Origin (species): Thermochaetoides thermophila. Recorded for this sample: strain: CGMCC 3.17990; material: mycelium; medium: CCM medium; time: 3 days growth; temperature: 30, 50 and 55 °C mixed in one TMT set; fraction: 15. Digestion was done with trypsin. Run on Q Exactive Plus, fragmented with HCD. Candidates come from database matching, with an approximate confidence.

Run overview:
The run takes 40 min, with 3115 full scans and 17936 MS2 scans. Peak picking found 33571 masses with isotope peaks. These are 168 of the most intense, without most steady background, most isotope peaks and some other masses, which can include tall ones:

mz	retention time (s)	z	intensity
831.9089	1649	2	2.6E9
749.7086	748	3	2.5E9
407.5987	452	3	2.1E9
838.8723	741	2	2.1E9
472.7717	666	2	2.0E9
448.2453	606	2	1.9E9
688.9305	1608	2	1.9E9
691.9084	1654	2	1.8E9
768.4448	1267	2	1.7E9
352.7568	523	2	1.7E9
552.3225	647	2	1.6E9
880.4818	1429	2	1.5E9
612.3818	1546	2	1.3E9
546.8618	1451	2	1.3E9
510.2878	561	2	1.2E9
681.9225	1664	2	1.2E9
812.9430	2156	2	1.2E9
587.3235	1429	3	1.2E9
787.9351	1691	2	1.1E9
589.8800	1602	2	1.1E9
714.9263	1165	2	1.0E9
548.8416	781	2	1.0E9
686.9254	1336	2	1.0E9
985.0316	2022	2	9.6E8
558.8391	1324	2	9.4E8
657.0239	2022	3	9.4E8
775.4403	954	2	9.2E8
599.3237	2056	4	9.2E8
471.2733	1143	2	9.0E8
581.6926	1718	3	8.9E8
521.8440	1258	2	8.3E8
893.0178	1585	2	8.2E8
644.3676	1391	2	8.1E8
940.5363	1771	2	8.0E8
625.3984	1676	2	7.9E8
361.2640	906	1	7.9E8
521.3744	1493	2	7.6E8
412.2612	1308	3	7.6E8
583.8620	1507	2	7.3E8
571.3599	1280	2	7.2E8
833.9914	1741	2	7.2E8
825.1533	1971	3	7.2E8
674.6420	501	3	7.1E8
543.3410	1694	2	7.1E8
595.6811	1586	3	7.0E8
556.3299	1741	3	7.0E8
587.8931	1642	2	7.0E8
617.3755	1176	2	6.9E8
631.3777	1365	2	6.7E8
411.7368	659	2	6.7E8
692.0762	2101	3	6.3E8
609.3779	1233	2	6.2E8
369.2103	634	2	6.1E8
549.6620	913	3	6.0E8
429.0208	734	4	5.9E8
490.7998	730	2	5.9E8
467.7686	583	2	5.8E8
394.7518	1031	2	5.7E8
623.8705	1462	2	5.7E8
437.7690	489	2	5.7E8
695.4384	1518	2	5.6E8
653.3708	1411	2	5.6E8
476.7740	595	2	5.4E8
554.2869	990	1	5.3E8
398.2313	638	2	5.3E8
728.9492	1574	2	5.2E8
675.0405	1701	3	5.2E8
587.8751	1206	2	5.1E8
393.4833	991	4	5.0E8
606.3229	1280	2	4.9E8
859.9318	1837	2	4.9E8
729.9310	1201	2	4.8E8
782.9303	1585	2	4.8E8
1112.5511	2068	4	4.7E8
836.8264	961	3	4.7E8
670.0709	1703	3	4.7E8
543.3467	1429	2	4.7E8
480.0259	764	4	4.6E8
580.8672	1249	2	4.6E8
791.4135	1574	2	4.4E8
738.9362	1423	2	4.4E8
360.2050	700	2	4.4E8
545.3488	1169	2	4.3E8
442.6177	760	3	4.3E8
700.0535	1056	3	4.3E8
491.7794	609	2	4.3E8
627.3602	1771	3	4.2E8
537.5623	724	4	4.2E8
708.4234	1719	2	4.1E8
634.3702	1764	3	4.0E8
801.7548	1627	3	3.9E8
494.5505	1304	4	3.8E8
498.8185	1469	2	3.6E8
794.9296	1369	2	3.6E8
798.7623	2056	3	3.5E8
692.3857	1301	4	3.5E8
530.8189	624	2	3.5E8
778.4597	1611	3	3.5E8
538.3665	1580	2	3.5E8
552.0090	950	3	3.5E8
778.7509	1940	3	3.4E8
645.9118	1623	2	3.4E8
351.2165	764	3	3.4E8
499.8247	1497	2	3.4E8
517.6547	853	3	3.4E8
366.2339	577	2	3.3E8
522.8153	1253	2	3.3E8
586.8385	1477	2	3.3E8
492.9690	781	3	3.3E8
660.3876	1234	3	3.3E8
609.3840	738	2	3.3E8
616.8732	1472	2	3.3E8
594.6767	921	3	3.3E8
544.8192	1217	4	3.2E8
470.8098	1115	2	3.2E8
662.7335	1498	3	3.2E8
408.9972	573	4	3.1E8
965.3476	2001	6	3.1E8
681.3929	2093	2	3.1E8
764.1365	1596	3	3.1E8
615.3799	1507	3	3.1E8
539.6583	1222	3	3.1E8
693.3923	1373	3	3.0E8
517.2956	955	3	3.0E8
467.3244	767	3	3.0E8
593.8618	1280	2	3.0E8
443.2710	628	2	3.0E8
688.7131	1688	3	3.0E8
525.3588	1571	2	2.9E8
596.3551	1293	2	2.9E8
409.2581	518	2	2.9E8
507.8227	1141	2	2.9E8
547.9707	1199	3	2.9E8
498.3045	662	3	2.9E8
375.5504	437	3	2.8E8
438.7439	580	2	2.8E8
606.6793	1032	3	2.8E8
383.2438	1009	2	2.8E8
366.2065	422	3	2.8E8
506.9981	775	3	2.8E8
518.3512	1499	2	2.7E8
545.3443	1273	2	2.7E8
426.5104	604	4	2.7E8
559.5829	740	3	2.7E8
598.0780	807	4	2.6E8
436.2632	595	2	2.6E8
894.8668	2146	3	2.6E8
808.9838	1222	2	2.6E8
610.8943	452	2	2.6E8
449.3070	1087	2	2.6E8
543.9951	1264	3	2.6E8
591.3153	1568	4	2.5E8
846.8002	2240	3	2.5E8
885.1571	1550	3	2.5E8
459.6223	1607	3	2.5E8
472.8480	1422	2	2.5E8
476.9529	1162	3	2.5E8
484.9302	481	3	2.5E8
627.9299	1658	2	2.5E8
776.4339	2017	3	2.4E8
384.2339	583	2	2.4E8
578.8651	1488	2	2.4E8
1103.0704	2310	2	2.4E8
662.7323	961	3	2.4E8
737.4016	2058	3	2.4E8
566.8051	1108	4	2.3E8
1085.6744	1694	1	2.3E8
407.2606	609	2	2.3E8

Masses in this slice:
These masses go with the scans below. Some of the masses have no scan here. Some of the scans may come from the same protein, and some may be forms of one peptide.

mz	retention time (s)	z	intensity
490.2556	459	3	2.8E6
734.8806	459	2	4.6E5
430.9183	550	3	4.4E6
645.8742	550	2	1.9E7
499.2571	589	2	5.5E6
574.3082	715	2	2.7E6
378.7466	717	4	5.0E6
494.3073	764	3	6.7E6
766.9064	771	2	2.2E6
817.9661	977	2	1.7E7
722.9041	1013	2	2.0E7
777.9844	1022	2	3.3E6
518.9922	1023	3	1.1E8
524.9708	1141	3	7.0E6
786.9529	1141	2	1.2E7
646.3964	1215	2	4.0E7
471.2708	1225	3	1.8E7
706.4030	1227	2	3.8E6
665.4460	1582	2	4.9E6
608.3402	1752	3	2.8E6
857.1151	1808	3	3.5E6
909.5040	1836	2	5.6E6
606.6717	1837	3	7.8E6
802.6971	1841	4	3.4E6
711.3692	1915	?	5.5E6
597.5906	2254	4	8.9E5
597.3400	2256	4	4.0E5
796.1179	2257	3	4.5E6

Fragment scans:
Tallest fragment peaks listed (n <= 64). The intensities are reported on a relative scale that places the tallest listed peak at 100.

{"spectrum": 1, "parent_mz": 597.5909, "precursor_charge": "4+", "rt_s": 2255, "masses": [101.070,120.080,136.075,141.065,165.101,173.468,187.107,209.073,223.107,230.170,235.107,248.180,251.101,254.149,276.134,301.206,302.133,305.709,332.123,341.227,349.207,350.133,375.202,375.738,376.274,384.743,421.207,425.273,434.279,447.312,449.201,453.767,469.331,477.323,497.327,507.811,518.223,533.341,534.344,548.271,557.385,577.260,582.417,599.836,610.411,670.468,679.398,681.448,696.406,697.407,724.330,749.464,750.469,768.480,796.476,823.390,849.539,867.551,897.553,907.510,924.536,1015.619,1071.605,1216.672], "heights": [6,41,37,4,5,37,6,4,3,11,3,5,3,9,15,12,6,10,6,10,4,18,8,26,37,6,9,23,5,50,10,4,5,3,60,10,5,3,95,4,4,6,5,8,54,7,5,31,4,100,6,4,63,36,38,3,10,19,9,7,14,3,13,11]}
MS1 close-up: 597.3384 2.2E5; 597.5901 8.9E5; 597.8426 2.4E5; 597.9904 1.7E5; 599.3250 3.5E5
Assignments: {"101.070": "Imm-Q", "120.080": "Imm-F", "136.075": "Imm-Y", "187.107": "internal SV", "223.107": "internal YS-CO", "230.170": "whole tag", "235.107": "internal FS", "251.101": "internal YS", "276.134": "internal FQ", "301.206": "b1", "302.133": "internal SDV", "332.123": "internal FSD-H2O", "349.207": "y4²⁺", "350.133": "internal FSD", "375.202": "internal VFQ", "376.274": "y1", "421.207": "internal SVFS", "447.312": "y2", "449.201": "internal VFSD", "453.767": "y6-H2O²⁺", "469.331": "a3", "497.327": "b3", "534.344": "y3", "582.417": "a4", "610.411": "b4", "679.398": "y4-H2O", "681.448": "b5", "697.407": "y4", "750.469": "b6-H2O", "768.480": "b6", "796.476": "y5", "849.539": "b7-H2O", "867.551": "b7", "907.510": "y6-NH3", "924.536": "y6", "1071.605": "y7", "1216.672": "b10"}
Suggested sequence: (+229.16)-APVLASVFSDVFQVYSAK(+229.16) via the M+1 peak 0.99
Protein: Velvet domain-containing protein (CTHT_0053680, G0SBI3, Chaetomium thermophilum)

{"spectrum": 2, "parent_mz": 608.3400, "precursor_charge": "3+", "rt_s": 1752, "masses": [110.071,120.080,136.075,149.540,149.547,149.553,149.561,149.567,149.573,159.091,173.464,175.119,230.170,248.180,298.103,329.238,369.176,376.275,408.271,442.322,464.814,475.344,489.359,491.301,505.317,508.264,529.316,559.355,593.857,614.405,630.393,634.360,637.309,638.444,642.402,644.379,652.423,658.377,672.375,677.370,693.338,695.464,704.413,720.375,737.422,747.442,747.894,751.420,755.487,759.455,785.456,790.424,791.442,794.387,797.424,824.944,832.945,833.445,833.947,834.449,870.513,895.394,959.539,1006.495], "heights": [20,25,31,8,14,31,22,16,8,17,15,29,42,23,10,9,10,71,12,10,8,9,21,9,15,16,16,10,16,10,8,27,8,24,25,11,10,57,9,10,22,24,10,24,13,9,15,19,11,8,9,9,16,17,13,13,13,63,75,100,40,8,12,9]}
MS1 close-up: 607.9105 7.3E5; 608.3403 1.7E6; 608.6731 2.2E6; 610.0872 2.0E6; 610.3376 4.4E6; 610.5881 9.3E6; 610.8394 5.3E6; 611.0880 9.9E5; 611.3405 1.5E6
Assignments: {"120.080": "Imm-F", "159.091": "Imm-W", "175.119": "y1", "230.170": "whole tag", "329.238": "b1", "408.271": "b3²⁺", "464.814": "b4²⁺", "508.264": "y3", "593.857": "b6²⁺", "637.309": "y4", "658.377": "b7²⁺", "747.894": "y9²⁺", "751.420": "b8²⁺", "824.944": "b9²⁺", "895.394": "y6"}
Suggested sequence: (+229.16)-VK(+229.16)ELEEEWFR 0.99
Protein: Putative ubiquitin-protein (CTHT_0072900, G0SHP6, Chaetomium thermophilum)

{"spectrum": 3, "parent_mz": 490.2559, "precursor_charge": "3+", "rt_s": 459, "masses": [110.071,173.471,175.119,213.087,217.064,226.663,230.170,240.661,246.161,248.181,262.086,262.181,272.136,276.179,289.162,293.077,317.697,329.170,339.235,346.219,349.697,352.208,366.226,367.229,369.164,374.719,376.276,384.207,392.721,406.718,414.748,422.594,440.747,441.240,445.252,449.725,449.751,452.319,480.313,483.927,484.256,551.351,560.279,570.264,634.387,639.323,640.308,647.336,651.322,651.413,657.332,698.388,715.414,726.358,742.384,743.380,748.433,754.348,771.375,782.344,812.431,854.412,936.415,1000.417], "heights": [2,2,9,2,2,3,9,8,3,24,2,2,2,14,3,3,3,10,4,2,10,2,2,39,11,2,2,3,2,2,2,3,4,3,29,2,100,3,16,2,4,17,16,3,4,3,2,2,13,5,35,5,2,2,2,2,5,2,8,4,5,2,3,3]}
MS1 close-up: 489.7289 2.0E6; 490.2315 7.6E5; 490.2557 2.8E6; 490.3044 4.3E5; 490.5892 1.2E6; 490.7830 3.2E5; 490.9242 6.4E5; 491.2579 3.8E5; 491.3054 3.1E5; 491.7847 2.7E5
Assignments: {"110.071": "Imm-H", "175.119": "y1", "213.087": "internal PD", "230.170": "whole tag", "240.661": "b2²⁺", "262.086": "internal M(+15.99)N", "272.136": "y2-NH3", "276.179": "b3²⁺", "289.162": "y2", "329.170": "y6²⁺", "339.235": "a1", "349.697": "b4²⁺", "367.229": "b1", "406.718": "b5²⁺", "445.252": "y4", "452.319": "a2", "480.313": "b2", "484.256": "parent-H2O³⁺", "551.351": "b3", "560.279": "y5", "634.387": "b4-CH4SO", "639.323": "y6-H2O", "640.308": "y6-NH3", "657.332": "y6", "698.388": "b4", "748.433": "b5-CH4SO", "754.348": "y7-NH3", "771.375": "y7", "812.431": "b5", "854.412": "y8-CH4SO"}
Suggested sequence: (+229.16)-HIAM(+15.99)NPDGVNR 0.99
Protein: Putative ubiquitin binding protein (CTHT_0004050, G0RZS8, Chaetomium thermophilum)

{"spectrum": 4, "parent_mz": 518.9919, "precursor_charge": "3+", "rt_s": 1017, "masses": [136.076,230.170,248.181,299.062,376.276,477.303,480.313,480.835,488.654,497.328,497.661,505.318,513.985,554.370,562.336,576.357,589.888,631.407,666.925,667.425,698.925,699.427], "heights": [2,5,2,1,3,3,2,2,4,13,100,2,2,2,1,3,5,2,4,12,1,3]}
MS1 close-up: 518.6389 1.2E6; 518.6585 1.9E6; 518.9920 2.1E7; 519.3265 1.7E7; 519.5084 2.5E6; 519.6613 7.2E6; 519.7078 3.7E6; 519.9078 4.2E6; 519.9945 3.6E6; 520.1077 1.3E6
Assignments: {"230.170": "whole tag", "376.276": "y1", "480.835": "y5²⁺", "497.661": "parent-CH4SO³⁺", "554.370": "y6²⁺", "589.888": "y7²⁺"}
Suggested sequence: (+229.16)-M(+15.99)AFGGLK(+229.16)K(+229.16) 0.90
Protein: Cytochrome c (CTHT_0002850, G0RZG2, Chaetomium thermophilum)

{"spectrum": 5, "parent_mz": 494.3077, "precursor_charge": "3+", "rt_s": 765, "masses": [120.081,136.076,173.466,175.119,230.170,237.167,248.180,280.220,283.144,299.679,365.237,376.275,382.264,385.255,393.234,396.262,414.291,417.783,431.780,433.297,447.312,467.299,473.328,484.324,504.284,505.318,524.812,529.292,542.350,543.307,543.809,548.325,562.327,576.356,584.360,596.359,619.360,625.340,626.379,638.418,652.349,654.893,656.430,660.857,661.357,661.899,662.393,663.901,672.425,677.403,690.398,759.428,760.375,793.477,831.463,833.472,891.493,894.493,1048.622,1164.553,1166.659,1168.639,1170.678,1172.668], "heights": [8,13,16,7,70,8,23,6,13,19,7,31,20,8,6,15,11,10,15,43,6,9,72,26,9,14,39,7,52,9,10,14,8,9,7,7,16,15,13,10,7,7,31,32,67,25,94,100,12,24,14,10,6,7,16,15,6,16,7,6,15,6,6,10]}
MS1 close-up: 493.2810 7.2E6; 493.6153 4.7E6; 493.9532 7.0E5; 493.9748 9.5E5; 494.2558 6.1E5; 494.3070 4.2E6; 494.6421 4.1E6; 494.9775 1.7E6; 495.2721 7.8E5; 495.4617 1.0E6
Assignments: {"120.081": "Imm-F", "230.170": "whole tag", "376.275": "y1", "396.262": "b3²⁺", "431.780": "b4²⁺", "433.297": "y2", "467.299": "b5²⁺", "524.812": "b6²⁺", "548.325": "y3", "619.360": "y4", "690.398": "y5", "894.493": "y7", "1048.622": "b6"}
Suggested sequence: (+229.16)-K(+229.16)GFAADGK(+229.16) 0.99
Protein: Carboxylic ester hydrolase (CTHT_0002330, G0RZB1, Chaetomium thermophilum)

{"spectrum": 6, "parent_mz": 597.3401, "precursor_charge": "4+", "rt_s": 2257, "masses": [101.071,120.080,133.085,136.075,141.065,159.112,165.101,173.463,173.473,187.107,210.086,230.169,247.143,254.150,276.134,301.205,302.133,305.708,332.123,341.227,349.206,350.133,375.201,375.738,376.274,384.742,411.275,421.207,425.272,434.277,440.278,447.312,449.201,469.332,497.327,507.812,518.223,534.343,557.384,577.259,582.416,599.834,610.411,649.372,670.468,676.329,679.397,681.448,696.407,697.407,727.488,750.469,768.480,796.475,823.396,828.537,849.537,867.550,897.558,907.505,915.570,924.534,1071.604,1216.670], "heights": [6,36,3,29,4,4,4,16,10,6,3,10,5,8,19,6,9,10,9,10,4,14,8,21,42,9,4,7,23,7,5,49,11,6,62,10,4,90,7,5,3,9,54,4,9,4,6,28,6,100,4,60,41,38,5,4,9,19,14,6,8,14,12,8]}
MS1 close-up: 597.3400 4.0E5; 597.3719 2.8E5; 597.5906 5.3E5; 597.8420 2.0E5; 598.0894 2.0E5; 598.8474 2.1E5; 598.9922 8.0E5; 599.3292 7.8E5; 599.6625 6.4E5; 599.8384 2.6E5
Assignments: {"101.071": "Imm-Q", "120.080": "Imm-F", "136.075": "Imm-Y", "159.112": "internal SV-CO", "187.107": "internal SV", "230.169": "whole tag", "247.143": "internal VF", "276.134": "internal FQ", "301.205": "b1", "302.133": "internal SDV", "332.123": "internal FSD-H2O", "349.206": "y4²⁺", "350.133": "internal FSD", "375.201": "internal VFQ", "376.274": "y1", "421.207": "internal SVFS", "447.312": "y2", "449.201": "internal VFSD", "469.332": "a3", "497.327": "b3", "534.343": "y3", "582.416": "a4", "610.411": "b4", "679.397": "y4-H2O", "681.448": "b5", "697.407": "y4", "750.469": "b6-H2O", "768.480": "b6", "796.475": "y5", "849.537": "b7-H2O", "867.550": "b7", "907.505": "y6-NH3", "924.534": "y6", "1071.604": "y7", "1216.670": "b10"}
Suggested sequence: (+229.16)-APVLASVFSDVFQVYSAK(+229.16) 0.99
Protein: Velvet domain-containing protein (CTHT_0053680, G0SBI3, Chaetomium thermophilum)

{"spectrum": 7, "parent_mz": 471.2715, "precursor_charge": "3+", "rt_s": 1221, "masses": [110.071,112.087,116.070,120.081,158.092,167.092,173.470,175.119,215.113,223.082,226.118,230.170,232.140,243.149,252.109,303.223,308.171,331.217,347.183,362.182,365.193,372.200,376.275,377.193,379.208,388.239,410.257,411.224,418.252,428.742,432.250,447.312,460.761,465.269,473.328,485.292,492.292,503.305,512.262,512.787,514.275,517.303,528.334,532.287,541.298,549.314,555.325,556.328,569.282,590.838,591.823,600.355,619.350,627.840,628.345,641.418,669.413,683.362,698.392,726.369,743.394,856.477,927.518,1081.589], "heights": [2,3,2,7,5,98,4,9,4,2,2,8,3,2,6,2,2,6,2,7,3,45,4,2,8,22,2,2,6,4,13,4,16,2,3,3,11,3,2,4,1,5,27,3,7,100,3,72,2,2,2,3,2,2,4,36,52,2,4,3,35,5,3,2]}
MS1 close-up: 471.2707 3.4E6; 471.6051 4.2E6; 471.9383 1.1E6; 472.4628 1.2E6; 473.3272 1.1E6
Assignments: {"110.071": "Imm-H", "112.087": "Imm-R-NH3", "120.081": "Imm-F", "158.092": "y1-NH3", "175.119": "y1", "215.113": "y2-NH3", "226.118": "internal GPA", "230.170": "whole tag", "232.140": "y2", "252.109": "internal H(+57.02)G", "303.223": "a1", "308.171": "internal LH(+57.02)", "331.217": "b1", "362.182": "y3-NH3", "365.193": "internal LH(+57.02)G", "372.200": "y6²⁺", "379.208": "y3", "388.239": "b2", "428.742": "y7²⁺", "432.250": "b6²⁺", "460.761": "b7²⁺", "465.269": "parent-H2O³⁺", "485.292": "b3", "492.292": "y4", "512.262": "internal H(+57.02)GLF", "512.787": "y9²⁺", "517.303": "b8²⁺", "528.334": "a4", "532.287": "y5-NH3", "541.298": "y10²⁺", "549.314": "y5", "556.328": "b4", "590.838": "b9²⁺", "619.350": "b10²⁺", "641.418": "a5", "669.413": "b5", "726.369": "y6-NH3", "743.394": "y6", "856.477": "y7", "927.518": "y8", "1081.589": "y10"}
Suggested sequence: (+229.16)-TGPALH(+57.02)GLFGR 0.90
Protein: Cytochrome c (CTHT_0002850, G0RZG2, Chaetomium thermophilum)

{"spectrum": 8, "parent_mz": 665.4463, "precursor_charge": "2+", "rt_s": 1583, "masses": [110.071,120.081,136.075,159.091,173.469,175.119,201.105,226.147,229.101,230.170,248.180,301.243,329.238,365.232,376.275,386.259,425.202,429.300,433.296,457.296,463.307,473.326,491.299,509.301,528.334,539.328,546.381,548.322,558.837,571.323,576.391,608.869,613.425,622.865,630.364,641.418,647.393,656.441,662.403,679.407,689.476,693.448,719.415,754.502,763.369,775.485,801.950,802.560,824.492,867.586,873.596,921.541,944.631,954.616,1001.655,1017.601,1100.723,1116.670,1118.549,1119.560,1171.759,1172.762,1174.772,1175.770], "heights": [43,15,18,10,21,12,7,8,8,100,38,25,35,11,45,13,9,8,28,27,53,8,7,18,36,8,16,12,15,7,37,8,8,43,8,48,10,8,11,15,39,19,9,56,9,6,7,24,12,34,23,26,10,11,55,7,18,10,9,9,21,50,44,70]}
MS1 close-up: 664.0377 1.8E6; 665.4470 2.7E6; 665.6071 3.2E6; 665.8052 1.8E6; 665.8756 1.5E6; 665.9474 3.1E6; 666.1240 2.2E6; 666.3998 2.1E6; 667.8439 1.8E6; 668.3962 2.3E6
Assignments: {"230.170": "whole tag", "301.243": "a1", "329.238": "b1", "376.275": "y1", "386.259": "b2", "429.300": "a3", "457.296": "b3", "463.307": "y2", "528.334": "b4", "576.391": "y3", "613.425": "a5", "641.418": "b5", "656.441": "parent-H2O²⁺", "689.476": "y4", "754.502": "b6", "802.560": "y5", "867.586": "b7", "873.596": "y6", "944.631": "y7", "954.616": "b8", "1001.655": "y8"}
Suggested sequence: (+229.16)-VGAALLISK(+229.16) 0.99
Protein: Cytidine deaminase (CTHT_0057810, G0SCN0, Chaetomium thermophilum)

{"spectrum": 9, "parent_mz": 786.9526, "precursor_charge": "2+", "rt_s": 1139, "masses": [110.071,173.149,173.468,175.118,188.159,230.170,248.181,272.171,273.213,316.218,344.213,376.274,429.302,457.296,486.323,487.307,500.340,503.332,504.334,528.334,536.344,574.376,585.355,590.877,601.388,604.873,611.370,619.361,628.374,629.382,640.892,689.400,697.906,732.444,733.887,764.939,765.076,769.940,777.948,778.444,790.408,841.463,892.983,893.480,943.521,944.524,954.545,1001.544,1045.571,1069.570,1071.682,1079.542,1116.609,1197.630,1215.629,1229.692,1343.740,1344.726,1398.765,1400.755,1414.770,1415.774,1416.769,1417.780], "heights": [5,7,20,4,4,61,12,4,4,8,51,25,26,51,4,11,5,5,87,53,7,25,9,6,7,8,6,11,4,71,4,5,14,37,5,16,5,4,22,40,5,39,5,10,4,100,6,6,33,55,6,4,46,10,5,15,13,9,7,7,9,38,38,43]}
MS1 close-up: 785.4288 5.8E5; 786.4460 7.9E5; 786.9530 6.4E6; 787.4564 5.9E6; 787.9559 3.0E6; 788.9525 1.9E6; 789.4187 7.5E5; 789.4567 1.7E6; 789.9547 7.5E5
Assignments: {"230.170": "whole tag", "316.218": "a1", "344.213": "b1", "376.274": "y1", "429.302": "a2", "457.296": "b2", "486.323": "y2-H2O", "487.307": "y2-NH3", "500.340": "a3", "504.334": "y2", "528.334": "b3", "601.388": "a4", "611.370": "b4-H2O", "619.361": "y3", "629.382": "b4", "732.444": "y4", "777.948": "parent-H2O²⁺", "778.444": "parent-NH3²⁺", "841.463": "b6", "944.524": "y6", "954.545": "b7", "1045.571": "y7", "1069.570": "b8", "1116.609": "y8", "1197.630": "b9", "1229.692": "y9"}
Suggested sequence: (+229.16)-NIATPDLDQK(+229.16) 0.99
Protein: AP complex subunit beta (CTHT_0019150, G0S302, Chaetomium thermophilum)

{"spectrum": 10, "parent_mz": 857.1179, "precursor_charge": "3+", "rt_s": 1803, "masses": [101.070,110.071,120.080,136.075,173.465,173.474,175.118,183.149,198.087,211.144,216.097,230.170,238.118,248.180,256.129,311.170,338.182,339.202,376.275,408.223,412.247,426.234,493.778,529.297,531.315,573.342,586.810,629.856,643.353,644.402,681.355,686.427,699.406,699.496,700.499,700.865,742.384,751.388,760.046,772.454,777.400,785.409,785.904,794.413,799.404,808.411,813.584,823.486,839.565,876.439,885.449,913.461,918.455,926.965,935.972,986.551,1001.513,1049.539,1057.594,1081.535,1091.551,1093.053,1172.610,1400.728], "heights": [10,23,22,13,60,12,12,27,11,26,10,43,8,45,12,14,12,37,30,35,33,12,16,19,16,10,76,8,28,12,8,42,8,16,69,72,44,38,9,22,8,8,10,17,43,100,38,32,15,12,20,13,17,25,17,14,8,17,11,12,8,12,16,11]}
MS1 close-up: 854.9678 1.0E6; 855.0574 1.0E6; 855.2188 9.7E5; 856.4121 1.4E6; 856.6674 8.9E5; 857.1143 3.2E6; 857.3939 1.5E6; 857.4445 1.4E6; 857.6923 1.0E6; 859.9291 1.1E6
Assignments: {"101.070": "Imm-Q", "110.071": "Imm-H", "136.075": "Imm-Y", "183.149": "internal PL-CO", "198.087": "internal TN-H2O", "211.144": "internal PL", "216.097": "internal TN", "230.170": "whole tag", "238.118": "internal PGT-H2O", "256.129": "internal PGT", "339.202": "internal PLQ", "412.247": "b5²⁺", "426.234": "internal PLQS", "493.778": "b6²⁺", "529.297": "b7²⁺", "573.342": "b3", "586.810": "b8²⁺", "643.353": "b9²⁺", "686.427": "b4", "699.406": "y7", "700.865": "b10²⁺", "742.384": "b11-H2O²⁺", "751.388": "b11²⁺", "799.404": "b12-H2O²⁺", "808.411": "b12²⁺", "823.486": "b5", "876.439": "b14-H2O²⁺", "885.449": "b14²⁺", "926.965": "b15-H2O²⁺", "935.972": "b15²⁺", "986.551": "b6", "1057.594": "b7", "1172.610": "b8", "1400.728": "b10"}
Suggested sequence: (+229.16)-ELTLHYADLDTNPGTPLQSIAA 0.99
Protein: NOT2/NOT3/NOT5 C-terminal domain-containing protein (CTHT_0033050, G0S5I2, Chaetomium thermophilum)

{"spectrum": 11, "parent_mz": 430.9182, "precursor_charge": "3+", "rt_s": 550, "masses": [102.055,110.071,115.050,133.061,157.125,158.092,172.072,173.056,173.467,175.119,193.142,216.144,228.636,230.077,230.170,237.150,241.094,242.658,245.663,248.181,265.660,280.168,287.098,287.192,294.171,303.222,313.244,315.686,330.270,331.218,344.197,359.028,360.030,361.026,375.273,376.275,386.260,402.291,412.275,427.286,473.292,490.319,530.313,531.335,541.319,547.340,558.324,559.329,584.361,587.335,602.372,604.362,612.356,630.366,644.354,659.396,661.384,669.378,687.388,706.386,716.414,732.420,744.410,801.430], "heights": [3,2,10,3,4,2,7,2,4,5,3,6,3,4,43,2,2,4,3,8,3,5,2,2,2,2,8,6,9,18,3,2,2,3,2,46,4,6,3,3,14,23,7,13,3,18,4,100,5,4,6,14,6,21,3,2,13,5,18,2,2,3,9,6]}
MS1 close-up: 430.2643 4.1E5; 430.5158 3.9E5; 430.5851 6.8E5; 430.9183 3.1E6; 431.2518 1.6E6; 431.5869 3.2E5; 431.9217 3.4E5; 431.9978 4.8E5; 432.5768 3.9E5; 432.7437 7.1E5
Assignments: {"102.055": "Imm-E", "115.050": "internal GG", "172.072": "internal GN", "230.170": "whole tag", "237.150": "y2-NH3²⁺", "245.663": "y2²⁺", "265.660": "y3-NH3²⁺", "294.171": "y4-NH3²⁺", "303.222": "a1", "331.218": "b1", "376.275": "y1", "402.291": "a2", "412.275": "b2-H2O", "473.292": "y2-NH3", "490.319": "y2", "530.313": "y3-NH3", "531.335": "a3", "541.319": "b3-H2O", "547.340": "y3", "559.329": "b3", "587.335": "y4-NH3", "602.372": "a4", "604.362": "y4", "612.356": "b4-H2O", "630.366": "b4", "644.354": "y5-NH3", "659.396": "a5", "661.384": "y5", "669.378": "b5-H2O", "687.388": "b5", "716.414": "a6", "732.420": "y6", "744.410": "b6", "801.430": "b7"}
Suggested sequence: (+229.16)-TVEAGGGNK(+229.16) 0.99
Protein: Cytochrome c (CTHT_0002850, G0RZG2, Chaetomium thermophilum)

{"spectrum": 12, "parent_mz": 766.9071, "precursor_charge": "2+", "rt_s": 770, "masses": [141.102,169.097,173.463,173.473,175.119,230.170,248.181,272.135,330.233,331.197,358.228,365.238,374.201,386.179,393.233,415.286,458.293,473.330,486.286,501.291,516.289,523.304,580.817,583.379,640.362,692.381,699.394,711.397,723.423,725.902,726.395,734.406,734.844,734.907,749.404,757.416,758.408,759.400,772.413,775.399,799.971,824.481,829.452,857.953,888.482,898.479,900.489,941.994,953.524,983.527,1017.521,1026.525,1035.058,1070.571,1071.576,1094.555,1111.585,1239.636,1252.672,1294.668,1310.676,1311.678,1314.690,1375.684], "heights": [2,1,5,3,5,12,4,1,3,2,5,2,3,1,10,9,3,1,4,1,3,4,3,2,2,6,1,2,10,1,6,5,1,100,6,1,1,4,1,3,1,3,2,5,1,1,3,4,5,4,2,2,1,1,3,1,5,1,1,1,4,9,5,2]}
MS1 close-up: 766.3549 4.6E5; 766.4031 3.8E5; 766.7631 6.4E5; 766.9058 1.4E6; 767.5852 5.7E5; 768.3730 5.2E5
Assignments: {"175.119": "y1", "230.170": "whole tag", "272.135": "y2-NH3", "330.233": "a1", "358.228": "b1", "386.179": "y3-NH3", "458.293": "a2", "486.286": "b2", "516.289": "y4", "640.362": "b4-CH4SO", "711.397": "b5-CH4SO", "734.907": "parent-CH4SO²⁺", "758.408": "y6", "775.399": "b5", "824.481": "b6-CH4SO", "829.452": "y7", "888.482": "b6", "900.489": "y8", "953.524": "b7-CH4SO", "983.527": "y9-CH4SO", "1017.521": "b7", "1111.585": "y10-CH4SO"}
Suggested sequence: (+229.16)-QQM(+15.99)AAIELNNR 0.90
Protein: NOT2/NOT3/NOT5 C-terminal domain-containing protein (CTHT_0033050, G0S5I2, Chaetomium thermophilum)

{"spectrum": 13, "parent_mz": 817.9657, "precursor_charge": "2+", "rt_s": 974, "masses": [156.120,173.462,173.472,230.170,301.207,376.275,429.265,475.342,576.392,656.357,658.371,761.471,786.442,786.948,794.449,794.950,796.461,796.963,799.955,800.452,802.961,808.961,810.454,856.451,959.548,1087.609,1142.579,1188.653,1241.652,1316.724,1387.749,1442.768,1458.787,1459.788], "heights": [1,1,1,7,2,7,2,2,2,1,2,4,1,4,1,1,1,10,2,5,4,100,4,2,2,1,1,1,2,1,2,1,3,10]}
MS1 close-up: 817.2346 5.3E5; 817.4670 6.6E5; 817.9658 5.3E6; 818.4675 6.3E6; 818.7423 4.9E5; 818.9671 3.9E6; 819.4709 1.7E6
Assignments: no assignments
Suggested sequence: no peptide assigned

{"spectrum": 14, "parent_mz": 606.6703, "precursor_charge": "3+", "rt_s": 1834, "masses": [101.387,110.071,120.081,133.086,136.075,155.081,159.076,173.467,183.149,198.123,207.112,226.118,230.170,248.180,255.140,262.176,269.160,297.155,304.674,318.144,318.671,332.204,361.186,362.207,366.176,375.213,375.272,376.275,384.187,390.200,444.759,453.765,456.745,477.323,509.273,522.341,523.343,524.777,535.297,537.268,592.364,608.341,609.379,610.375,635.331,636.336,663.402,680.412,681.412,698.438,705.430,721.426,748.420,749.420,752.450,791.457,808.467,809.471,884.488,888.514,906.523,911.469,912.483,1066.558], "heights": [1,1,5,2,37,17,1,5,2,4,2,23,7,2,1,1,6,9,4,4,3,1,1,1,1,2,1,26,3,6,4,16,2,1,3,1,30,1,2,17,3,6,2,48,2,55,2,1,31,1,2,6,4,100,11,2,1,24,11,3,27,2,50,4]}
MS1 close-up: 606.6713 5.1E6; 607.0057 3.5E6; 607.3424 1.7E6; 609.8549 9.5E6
Assignments: {"120.081": "Imm-F", "136.075": "Imm-Y", "155.081": "internal PG", "159.076": "internal AS", "226.118": "internal PGA", "230.170": "whole tag", "262.176": "y2²⁺", "297.155": "internal PGAA", "318.144": "internal YPG", "332.204": "y4-H2O²⁺", "362.207": "a1", "376.275": "y1", "384.187": "internal PGAAS", "390.200": "b1", "444.759": "y7-H2O²⁺", "453.765": "y7²⁺", "509.273": "a2", "523.343": "y2", "535.297": "y8²⁺", "537.268": "b2", "592.364": "y3-H2O", "608.341": "a3", "610.375": "y3", "636.336": "b3", "663.402": "y4-H2O", "681.412": "y4", "721.426": "a4", "749.420": "b4", "752.450": "y5", "791.457": "y6-H2O", "809.471": "y6", "884.488": "a5", "888.514": "y7-H2O", "906.523": "y7", "912.483": "b5", "1066.558": "b7"}
Suggested sequence: (+229.16)-C(+57.02)FVLYPGAASFK(+229.16) 0.99
Protein: Putative ubiquitin binding protein (CTHT_0004050, G0RZS8, Chaetomium thermophilum)

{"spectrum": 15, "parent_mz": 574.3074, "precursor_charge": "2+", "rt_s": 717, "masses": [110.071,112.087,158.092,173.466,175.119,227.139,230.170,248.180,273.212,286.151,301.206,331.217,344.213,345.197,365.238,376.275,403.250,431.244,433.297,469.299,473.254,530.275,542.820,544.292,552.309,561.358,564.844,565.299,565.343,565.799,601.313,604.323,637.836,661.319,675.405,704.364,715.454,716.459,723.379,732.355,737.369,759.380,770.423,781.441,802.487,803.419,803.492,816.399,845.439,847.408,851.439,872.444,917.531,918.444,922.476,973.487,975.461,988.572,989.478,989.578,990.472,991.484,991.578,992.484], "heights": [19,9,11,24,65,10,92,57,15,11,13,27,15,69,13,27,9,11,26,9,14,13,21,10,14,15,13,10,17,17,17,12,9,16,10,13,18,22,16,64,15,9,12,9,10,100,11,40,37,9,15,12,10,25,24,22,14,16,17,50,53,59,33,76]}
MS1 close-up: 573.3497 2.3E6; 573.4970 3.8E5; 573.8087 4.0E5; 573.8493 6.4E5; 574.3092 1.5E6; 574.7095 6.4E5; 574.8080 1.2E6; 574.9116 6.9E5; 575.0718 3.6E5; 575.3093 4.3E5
Assignments: {"112.087": "Imm-R-NH3", "158.092": "y1-NH3", "175.119": "y1", "230.170": "whole tag", "273.212": "a1", "286.151": "y2-NH3", "301.206": "b1", "530.275": "y4-NH3", "544.292": "b3", "565.299": "parent-H2O²⁺", "565.799": "parent-NH3²⁺", "601.313": "b4", "604.323": "y5", "704.364": "a5", "732.355": "b5", "845.439": "b6", "847.408": "y7", "973.487": "b7"}
Suggested sequence: (+229.16)-ANEGMLQR 0.75; or anything else 0.25
Protein: Gpi-anchor transamidase-like protein (CTHT_0035330, G0S6R5, Chaetomium thermophilum), if the peptide is right

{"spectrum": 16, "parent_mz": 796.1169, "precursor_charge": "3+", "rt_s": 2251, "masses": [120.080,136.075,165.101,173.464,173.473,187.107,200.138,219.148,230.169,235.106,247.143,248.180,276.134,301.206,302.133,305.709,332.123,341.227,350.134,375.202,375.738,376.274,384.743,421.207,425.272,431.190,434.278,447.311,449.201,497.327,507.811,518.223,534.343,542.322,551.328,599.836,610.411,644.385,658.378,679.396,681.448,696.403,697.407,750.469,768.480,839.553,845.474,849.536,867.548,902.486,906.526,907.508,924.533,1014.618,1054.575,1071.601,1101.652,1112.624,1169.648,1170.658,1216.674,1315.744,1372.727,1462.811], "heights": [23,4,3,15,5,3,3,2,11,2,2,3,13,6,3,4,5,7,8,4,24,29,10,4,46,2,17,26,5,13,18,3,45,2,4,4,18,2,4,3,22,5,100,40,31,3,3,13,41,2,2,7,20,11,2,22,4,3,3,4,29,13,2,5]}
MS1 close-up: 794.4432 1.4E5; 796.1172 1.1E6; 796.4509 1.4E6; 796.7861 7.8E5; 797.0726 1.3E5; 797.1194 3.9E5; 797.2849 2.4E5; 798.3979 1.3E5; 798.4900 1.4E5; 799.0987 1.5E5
Same neutral mass as scan 6, at another charge and at about the same time. Shared peaks include scan 6's b7, b10, y1, y2, y3, y4, y6 and y7.
Assignments: {"120.080": "Imm-F", "136.075": "Imm-Y", "187.107": "internal SV", "219.148": "internal VF-CO", "230.169": "whole tag", "235.106": "internal FS", "247.143": "internal VF", "276.134": "internal FQ", "301.206": "b1", "302.133": "internal SDV", "332.123": "internal FSD-H2O", "350.134": "internal FSD", "375.202": "internal VFQ", "376.274": "y1", "421.207": "internal SVFS", "447.311": "y2", "449.201": "internal VFSD", "497.327": "b3", "534.343": "y3", "610.411": "b4", "679.396": "y4-H2O", "681.448": "b5", "697.407": "y4", "750.469": "b6-H2O", "768.480": "b6", "839.553": "a7", "849.536": "b7-H2O", "867.548": "b7", "906.526": "y6-H2O", "907.508": "y6-NH3", "924.533": "y6", "1014.618": "b8", "1054.575": "y7-NH3", "1071.601": "y7", "1101.652": "b9", "1216.674": "b10", "1315.744": "b11", "1372.727": "y10", "1462.811": "b12"}
Suggested sequence: (+229.16)-APVLASVFSDVFQVYSAK(+229.16) 0.99
Protein: Velvet domain-containing protein (CTHT_0053680, G0SBI3, Chaetomium thermophilum)

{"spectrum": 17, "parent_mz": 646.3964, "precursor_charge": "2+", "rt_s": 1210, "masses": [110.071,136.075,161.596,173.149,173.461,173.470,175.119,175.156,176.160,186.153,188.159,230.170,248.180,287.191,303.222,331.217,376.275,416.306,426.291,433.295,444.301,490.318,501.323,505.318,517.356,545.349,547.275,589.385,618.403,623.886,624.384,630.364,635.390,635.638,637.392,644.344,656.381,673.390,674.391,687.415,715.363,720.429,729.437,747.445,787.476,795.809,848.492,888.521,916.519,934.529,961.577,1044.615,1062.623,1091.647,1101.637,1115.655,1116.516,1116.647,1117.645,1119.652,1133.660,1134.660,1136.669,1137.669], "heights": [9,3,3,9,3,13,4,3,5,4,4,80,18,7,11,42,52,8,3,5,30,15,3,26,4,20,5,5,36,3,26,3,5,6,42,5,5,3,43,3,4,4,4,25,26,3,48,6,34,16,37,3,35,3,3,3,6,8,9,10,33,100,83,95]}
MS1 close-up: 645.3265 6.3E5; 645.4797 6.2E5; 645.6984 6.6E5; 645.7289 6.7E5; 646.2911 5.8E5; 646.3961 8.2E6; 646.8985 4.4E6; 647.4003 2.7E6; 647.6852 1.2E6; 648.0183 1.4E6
Assignments: {"230.170": "whole tag", "303.222": "a1", "331.217": "b1", "376.275": "y1", "416.306": "a2", "426.291": "b2-H2O", "444.301": "b2", "505.318": "y2", "517.356": "a3", "545.349": "b3", "618.403": "y3", "637.392": "parent-H2O²⁺", "656.381": "b4-H2O", "674.391": "b4", "729.437": "y4-H2O", "747.445": "y4", "787.476": "b5", "848.492": "y5", "888.521": "a6", "916.519": "b6", "961.577": "y6"}
Suggested sequence: (+229.16)-TLTELEK(+229.16) 0.99
Protein: Carboxylic ester hydrolase (CTHT_0002330, G0RZB1, Chaetomium thermophilum)

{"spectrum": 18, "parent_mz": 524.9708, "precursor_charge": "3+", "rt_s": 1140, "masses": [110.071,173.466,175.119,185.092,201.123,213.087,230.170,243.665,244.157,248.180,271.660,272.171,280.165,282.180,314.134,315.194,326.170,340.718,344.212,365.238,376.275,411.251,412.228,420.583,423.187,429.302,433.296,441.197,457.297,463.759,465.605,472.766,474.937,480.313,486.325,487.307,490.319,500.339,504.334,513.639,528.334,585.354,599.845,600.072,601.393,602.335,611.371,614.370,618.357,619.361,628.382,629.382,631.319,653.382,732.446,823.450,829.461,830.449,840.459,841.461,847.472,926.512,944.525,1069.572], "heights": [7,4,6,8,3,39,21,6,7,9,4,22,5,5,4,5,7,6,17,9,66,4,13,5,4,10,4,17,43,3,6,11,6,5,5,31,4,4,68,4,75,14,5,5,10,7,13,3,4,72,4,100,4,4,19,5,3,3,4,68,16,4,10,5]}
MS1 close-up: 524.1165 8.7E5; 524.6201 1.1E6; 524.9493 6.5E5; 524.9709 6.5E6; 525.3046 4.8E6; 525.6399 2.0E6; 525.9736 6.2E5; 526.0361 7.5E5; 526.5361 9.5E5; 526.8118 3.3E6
Same neutral mass as scan 9, at another charge and at about the same time. Recurring here: scan 9's b4, b6, b8, y1, y2, y3, y4 and y6.
Assignments: {"185.092": "internal PD-CO", "213.087": "internal PD", "230.170": "whole tag", "244.157": "y2-NH3²⁺", "314.134": "internal TPD", "326.170": "internal PDL", "344.212": "b1", "376.275": "y1", "429.302": "a2", "441.197": "internal PDLD", "457.297": "b2", "463.759": "y6-H2O²⁺", "472.766": "y6²⁺", "486.325": "y2-H2O", "487.307": "y2-NH3", "500.339": "a3", "504.334": "y2", "528.334": "b3", "602.335": "y3-NH3", "611.371": "b4-H2O", "619.361": "y3", "629.382": "b4", "732.446": "y4", "823.450": "b6-H2O", "829.461": "y5-H2O", "830.449": "y5-NH3", "841.461": "b6", "847.472": "y5", "926.512": "y6-H2O", "944.525": "y6", "1069.572": "b8"}
Suggested sequence: (+229.16)-NIATPDLDQK(+229.16) 0.99
Protein: AP complex subunit beta (CTHT_0019150, G0S302, Chaetomium thermophilum)

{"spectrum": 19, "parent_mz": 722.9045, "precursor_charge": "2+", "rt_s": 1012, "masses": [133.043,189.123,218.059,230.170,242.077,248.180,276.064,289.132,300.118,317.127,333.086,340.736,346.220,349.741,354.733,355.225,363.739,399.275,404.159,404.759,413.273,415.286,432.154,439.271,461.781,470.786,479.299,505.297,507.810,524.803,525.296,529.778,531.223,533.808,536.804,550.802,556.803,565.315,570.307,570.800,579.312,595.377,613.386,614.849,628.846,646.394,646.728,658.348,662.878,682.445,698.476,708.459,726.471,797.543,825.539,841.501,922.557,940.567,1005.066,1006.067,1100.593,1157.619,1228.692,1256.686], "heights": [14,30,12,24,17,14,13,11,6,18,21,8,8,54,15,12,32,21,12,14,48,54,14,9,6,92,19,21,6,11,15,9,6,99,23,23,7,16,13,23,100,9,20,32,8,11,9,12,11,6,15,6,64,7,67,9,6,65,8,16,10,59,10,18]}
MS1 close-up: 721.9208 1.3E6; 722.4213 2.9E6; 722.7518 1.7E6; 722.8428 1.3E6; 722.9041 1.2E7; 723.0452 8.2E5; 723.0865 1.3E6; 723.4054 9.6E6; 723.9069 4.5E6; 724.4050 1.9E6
Assignments: no assignments
Suggested sequence: no peptide assigned

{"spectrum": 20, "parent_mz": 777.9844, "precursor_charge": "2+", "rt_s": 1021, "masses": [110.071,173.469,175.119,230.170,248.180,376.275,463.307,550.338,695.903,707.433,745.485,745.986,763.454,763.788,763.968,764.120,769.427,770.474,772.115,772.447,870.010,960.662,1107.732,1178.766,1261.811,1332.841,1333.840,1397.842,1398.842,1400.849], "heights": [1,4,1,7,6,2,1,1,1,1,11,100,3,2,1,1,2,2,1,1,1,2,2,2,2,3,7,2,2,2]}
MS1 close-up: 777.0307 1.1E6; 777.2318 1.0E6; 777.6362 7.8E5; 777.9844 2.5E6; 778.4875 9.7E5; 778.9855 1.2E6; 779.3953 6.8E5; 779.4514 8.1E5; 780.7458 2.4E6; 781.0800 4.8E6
Assignments: {"230.170": "whole tag", "376.275": "y1", "745.986": "parent-CH4SO²⁺", "960.662": "y5", "1107.732": "y6", "1178.766": "y7"}
Suggested sequence: (+229.16)-M(+15.99)AFGGLK(+229.16)K(+229.16) 0.90
Protein: Cytochrome c (CTHT_0002850, G0RZG2, Chaetomium thermophilum)

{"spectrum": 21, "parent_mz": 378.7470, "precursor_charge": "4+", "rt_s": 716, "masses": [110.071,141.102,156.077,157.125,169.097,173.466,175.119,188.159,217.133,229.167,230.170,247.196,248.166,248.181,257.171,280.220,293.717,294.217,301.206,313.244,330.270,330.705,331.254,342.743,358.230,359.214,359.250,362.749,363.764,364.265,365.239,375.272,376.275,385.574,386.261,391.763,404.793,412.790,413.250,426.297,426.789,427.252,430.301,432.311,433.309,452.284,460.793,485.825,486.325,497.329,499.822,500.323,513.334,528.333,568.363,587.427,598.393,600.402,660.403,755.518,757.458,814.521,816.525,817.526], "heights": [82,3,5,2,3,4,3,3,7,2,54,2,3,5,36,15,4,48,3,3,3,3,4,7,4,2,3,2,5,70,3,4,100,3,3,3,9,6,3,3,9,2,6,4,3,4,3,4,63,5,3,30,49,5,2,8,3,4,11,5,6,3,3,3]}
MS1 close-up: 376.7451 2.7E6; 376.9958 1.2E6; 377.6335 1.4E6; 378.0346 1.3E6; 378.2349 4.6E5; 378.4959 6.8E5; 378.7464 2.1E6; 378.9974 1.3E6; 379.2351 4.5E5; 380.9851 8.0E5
Assignments: {"110.071": "Imm-H", "141.102": "internal PA-CO", "169.097": "internal PA", "230.170": "whole tag", "257.171": "y2²⁺", "294.217": "b1²⁺", "330.705": "y3²⁺", "342.743": "b2²⁺", "359.250": "y1-NH3", "376.275": "y1", "426.789": "b4²⁺", "500.323": "b5²⁺", "513.334": "y2", "587.427": "b1", "660.403": "y3", "755.518": "b3", "757.458": "y4"}
Suggested sequence: (+229.16)-K(+229.16)PAPFHK(+229.16) 0.99
Protein: Carboxylic ester hydrolase (CTHT_0002330, G0RZB1, Chaetomium thermophilum)

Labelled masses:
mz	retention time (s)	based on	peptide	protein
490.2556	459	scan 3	(+229.16)-HIAM(+15.99)NPDGVNR	Putative ubiquitin binding protein (G0RZS8)
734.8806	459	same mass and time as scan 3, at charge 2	(+229.16)-HIAM(+15.99)NPDGVNR	Putative ubiquitin binding protein (G0RZS8)
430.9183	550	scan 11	(+229.16)-TVEAGGGNK(+229.16)	Cytochrome c (G0RZG2)
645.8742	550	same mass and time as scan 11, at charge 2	(+229.16)-TVEAGGGNK(+229.16)	Cytochrome c (G0RZG2)
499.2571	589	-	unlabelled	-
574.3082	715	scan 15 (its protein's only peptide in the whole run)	(+229.16)-ANEGMLQR (uncertain)	Gpi-anchor transamidase-like protein (G0S6R5), if the peptide is right (rests on one peptide)
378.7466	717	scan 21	(+229.16)-K(+229.16)PAPFHK(+229.16)	Carboxylic ester hydrolase (G0RZB1)
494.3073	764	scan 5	(+229.16)-K(+229.16)GFAADGK(+229.16)	Carboxylic ester hydrolase (G0RZB1)
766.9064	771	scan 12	(+229.16)-QQM(+15.99)AAIELNNR	NOT2/NOT3/NOT5 C-terminal domain-containing protein (G0S5I2)
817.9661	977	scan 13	unlabelled	-
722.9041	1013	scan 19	unlabelled	-
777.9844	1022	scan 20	(+229.16)-M(+15.99)AFGGLK(+229.16)K(+229.16)	Cytochrome c (G0RZG2)
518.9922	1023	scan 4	(+229.16)-M(+15.99)AFGGLK(+229.16)K(+229.16)	Cytochrome c (G0RZG2)
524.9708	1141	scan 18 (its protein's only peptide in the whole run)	(+229.16)-NIATPDLDQK(+229.16)	AP complex subunit beta (G0S302) (rests on one peptide)
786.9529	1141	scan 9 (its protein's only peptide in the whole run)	(+229.16)-NIATPDLDQK(+229.16)	AP complex subunit beta (G0S302) (rests on one peptide)
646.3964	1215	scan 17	(+229.16)-TLTELEK(+229.16)	Carboxylic ester hydrolase (G0RZB1)
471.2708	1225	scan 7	(+229.16)-TGPALH(+57.02)GLFGR	Cytochrome c (G0RZG2)
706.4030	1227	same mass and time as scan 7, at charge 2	(+229.16)-TGPALH(+57.02)GLFGR	Cytochrome c (G0RZG2)
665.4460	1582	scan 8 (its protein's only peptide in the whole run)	(+229.16)-VGAALLISK(+229.16)	Cytidine deaminase (G0SCN0) (rests on one peptide)
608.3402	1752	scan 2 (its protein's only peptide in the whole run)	(+229.16)-VK(+229.16)ELEEEWFR	Putative ubiquitin-protein (G0SHP6) (rests on one peptide)
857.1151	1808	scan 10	(+229.16)-ELTLHYADLDTNPGTPLQSIAA	NOT2/NOT3/NOT5 C-terminal domain-containing protein (G0S5I2)
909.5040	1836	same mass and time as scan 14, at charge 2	(+229.16)-C(+57.02)FVLYPGAASFK(+229.16)	Putative ubiquitin binding protein (G0RZS8)
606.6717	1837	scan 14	(+229.16)-C(+57.02)FVLYPGAASFK(+229.16)	Putative ubiquitin binding protein (G0RZS8)
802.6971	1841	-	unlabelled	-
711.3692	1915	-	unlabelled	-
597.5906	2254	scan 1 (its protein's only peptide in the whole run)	(+229.16)-APVLASVFSDVFQVYSAK(+229.16) via the M+1 peak	Velvet domain-containing protein (G0SBI3) (rests on one peptide)
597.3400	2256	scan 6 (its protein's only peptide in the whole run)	(+229.16)-APVLASVFSDVFQVYSAK(+229.16)	Velvet domain-containing protein (G0SBI3) (rests on one peptide)
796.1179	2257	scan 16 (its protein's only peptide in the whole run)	(+229.16)-APVLASVFSDVFQVYSAK(+229.16)	Velvet domain-containing protein (G0SBI3) (rests on one peptide)

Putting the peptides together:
- Scans 3 and 14: 2 peptides of Putative ubiquitin binding protein (CTHT_0004050, G0RZS8, Chaetomium thermophilum). These scans cover residues 533-543 and 593-604 of its 803 residues.
- Scans 4, 7, 11 and 20: 3 peptides of Cytochrome c (CTHT_0002850, G0RZG2, Chaetomium thermophilum). These scans cover residues 24-43 and 85-92 of its 108 residues.
- Scans 5, 17 and 21: 3 peptides of Carboxylic ester hydrolase (CTHT_0002330, G0RZB1, Chaetomium thermophilum). These scans cover residues 107-114, 228-234 and 559-565 of its 653 residues.
- Scans 10 and 12: 2 peptides of NOT2/NOT3/NOT5 C-terminal domain-containing protein (CTHT_0033050, G0S5I2, Chaetomium thermophilum). These scans cover residues 290-300 and 346-367 of its 367 residues.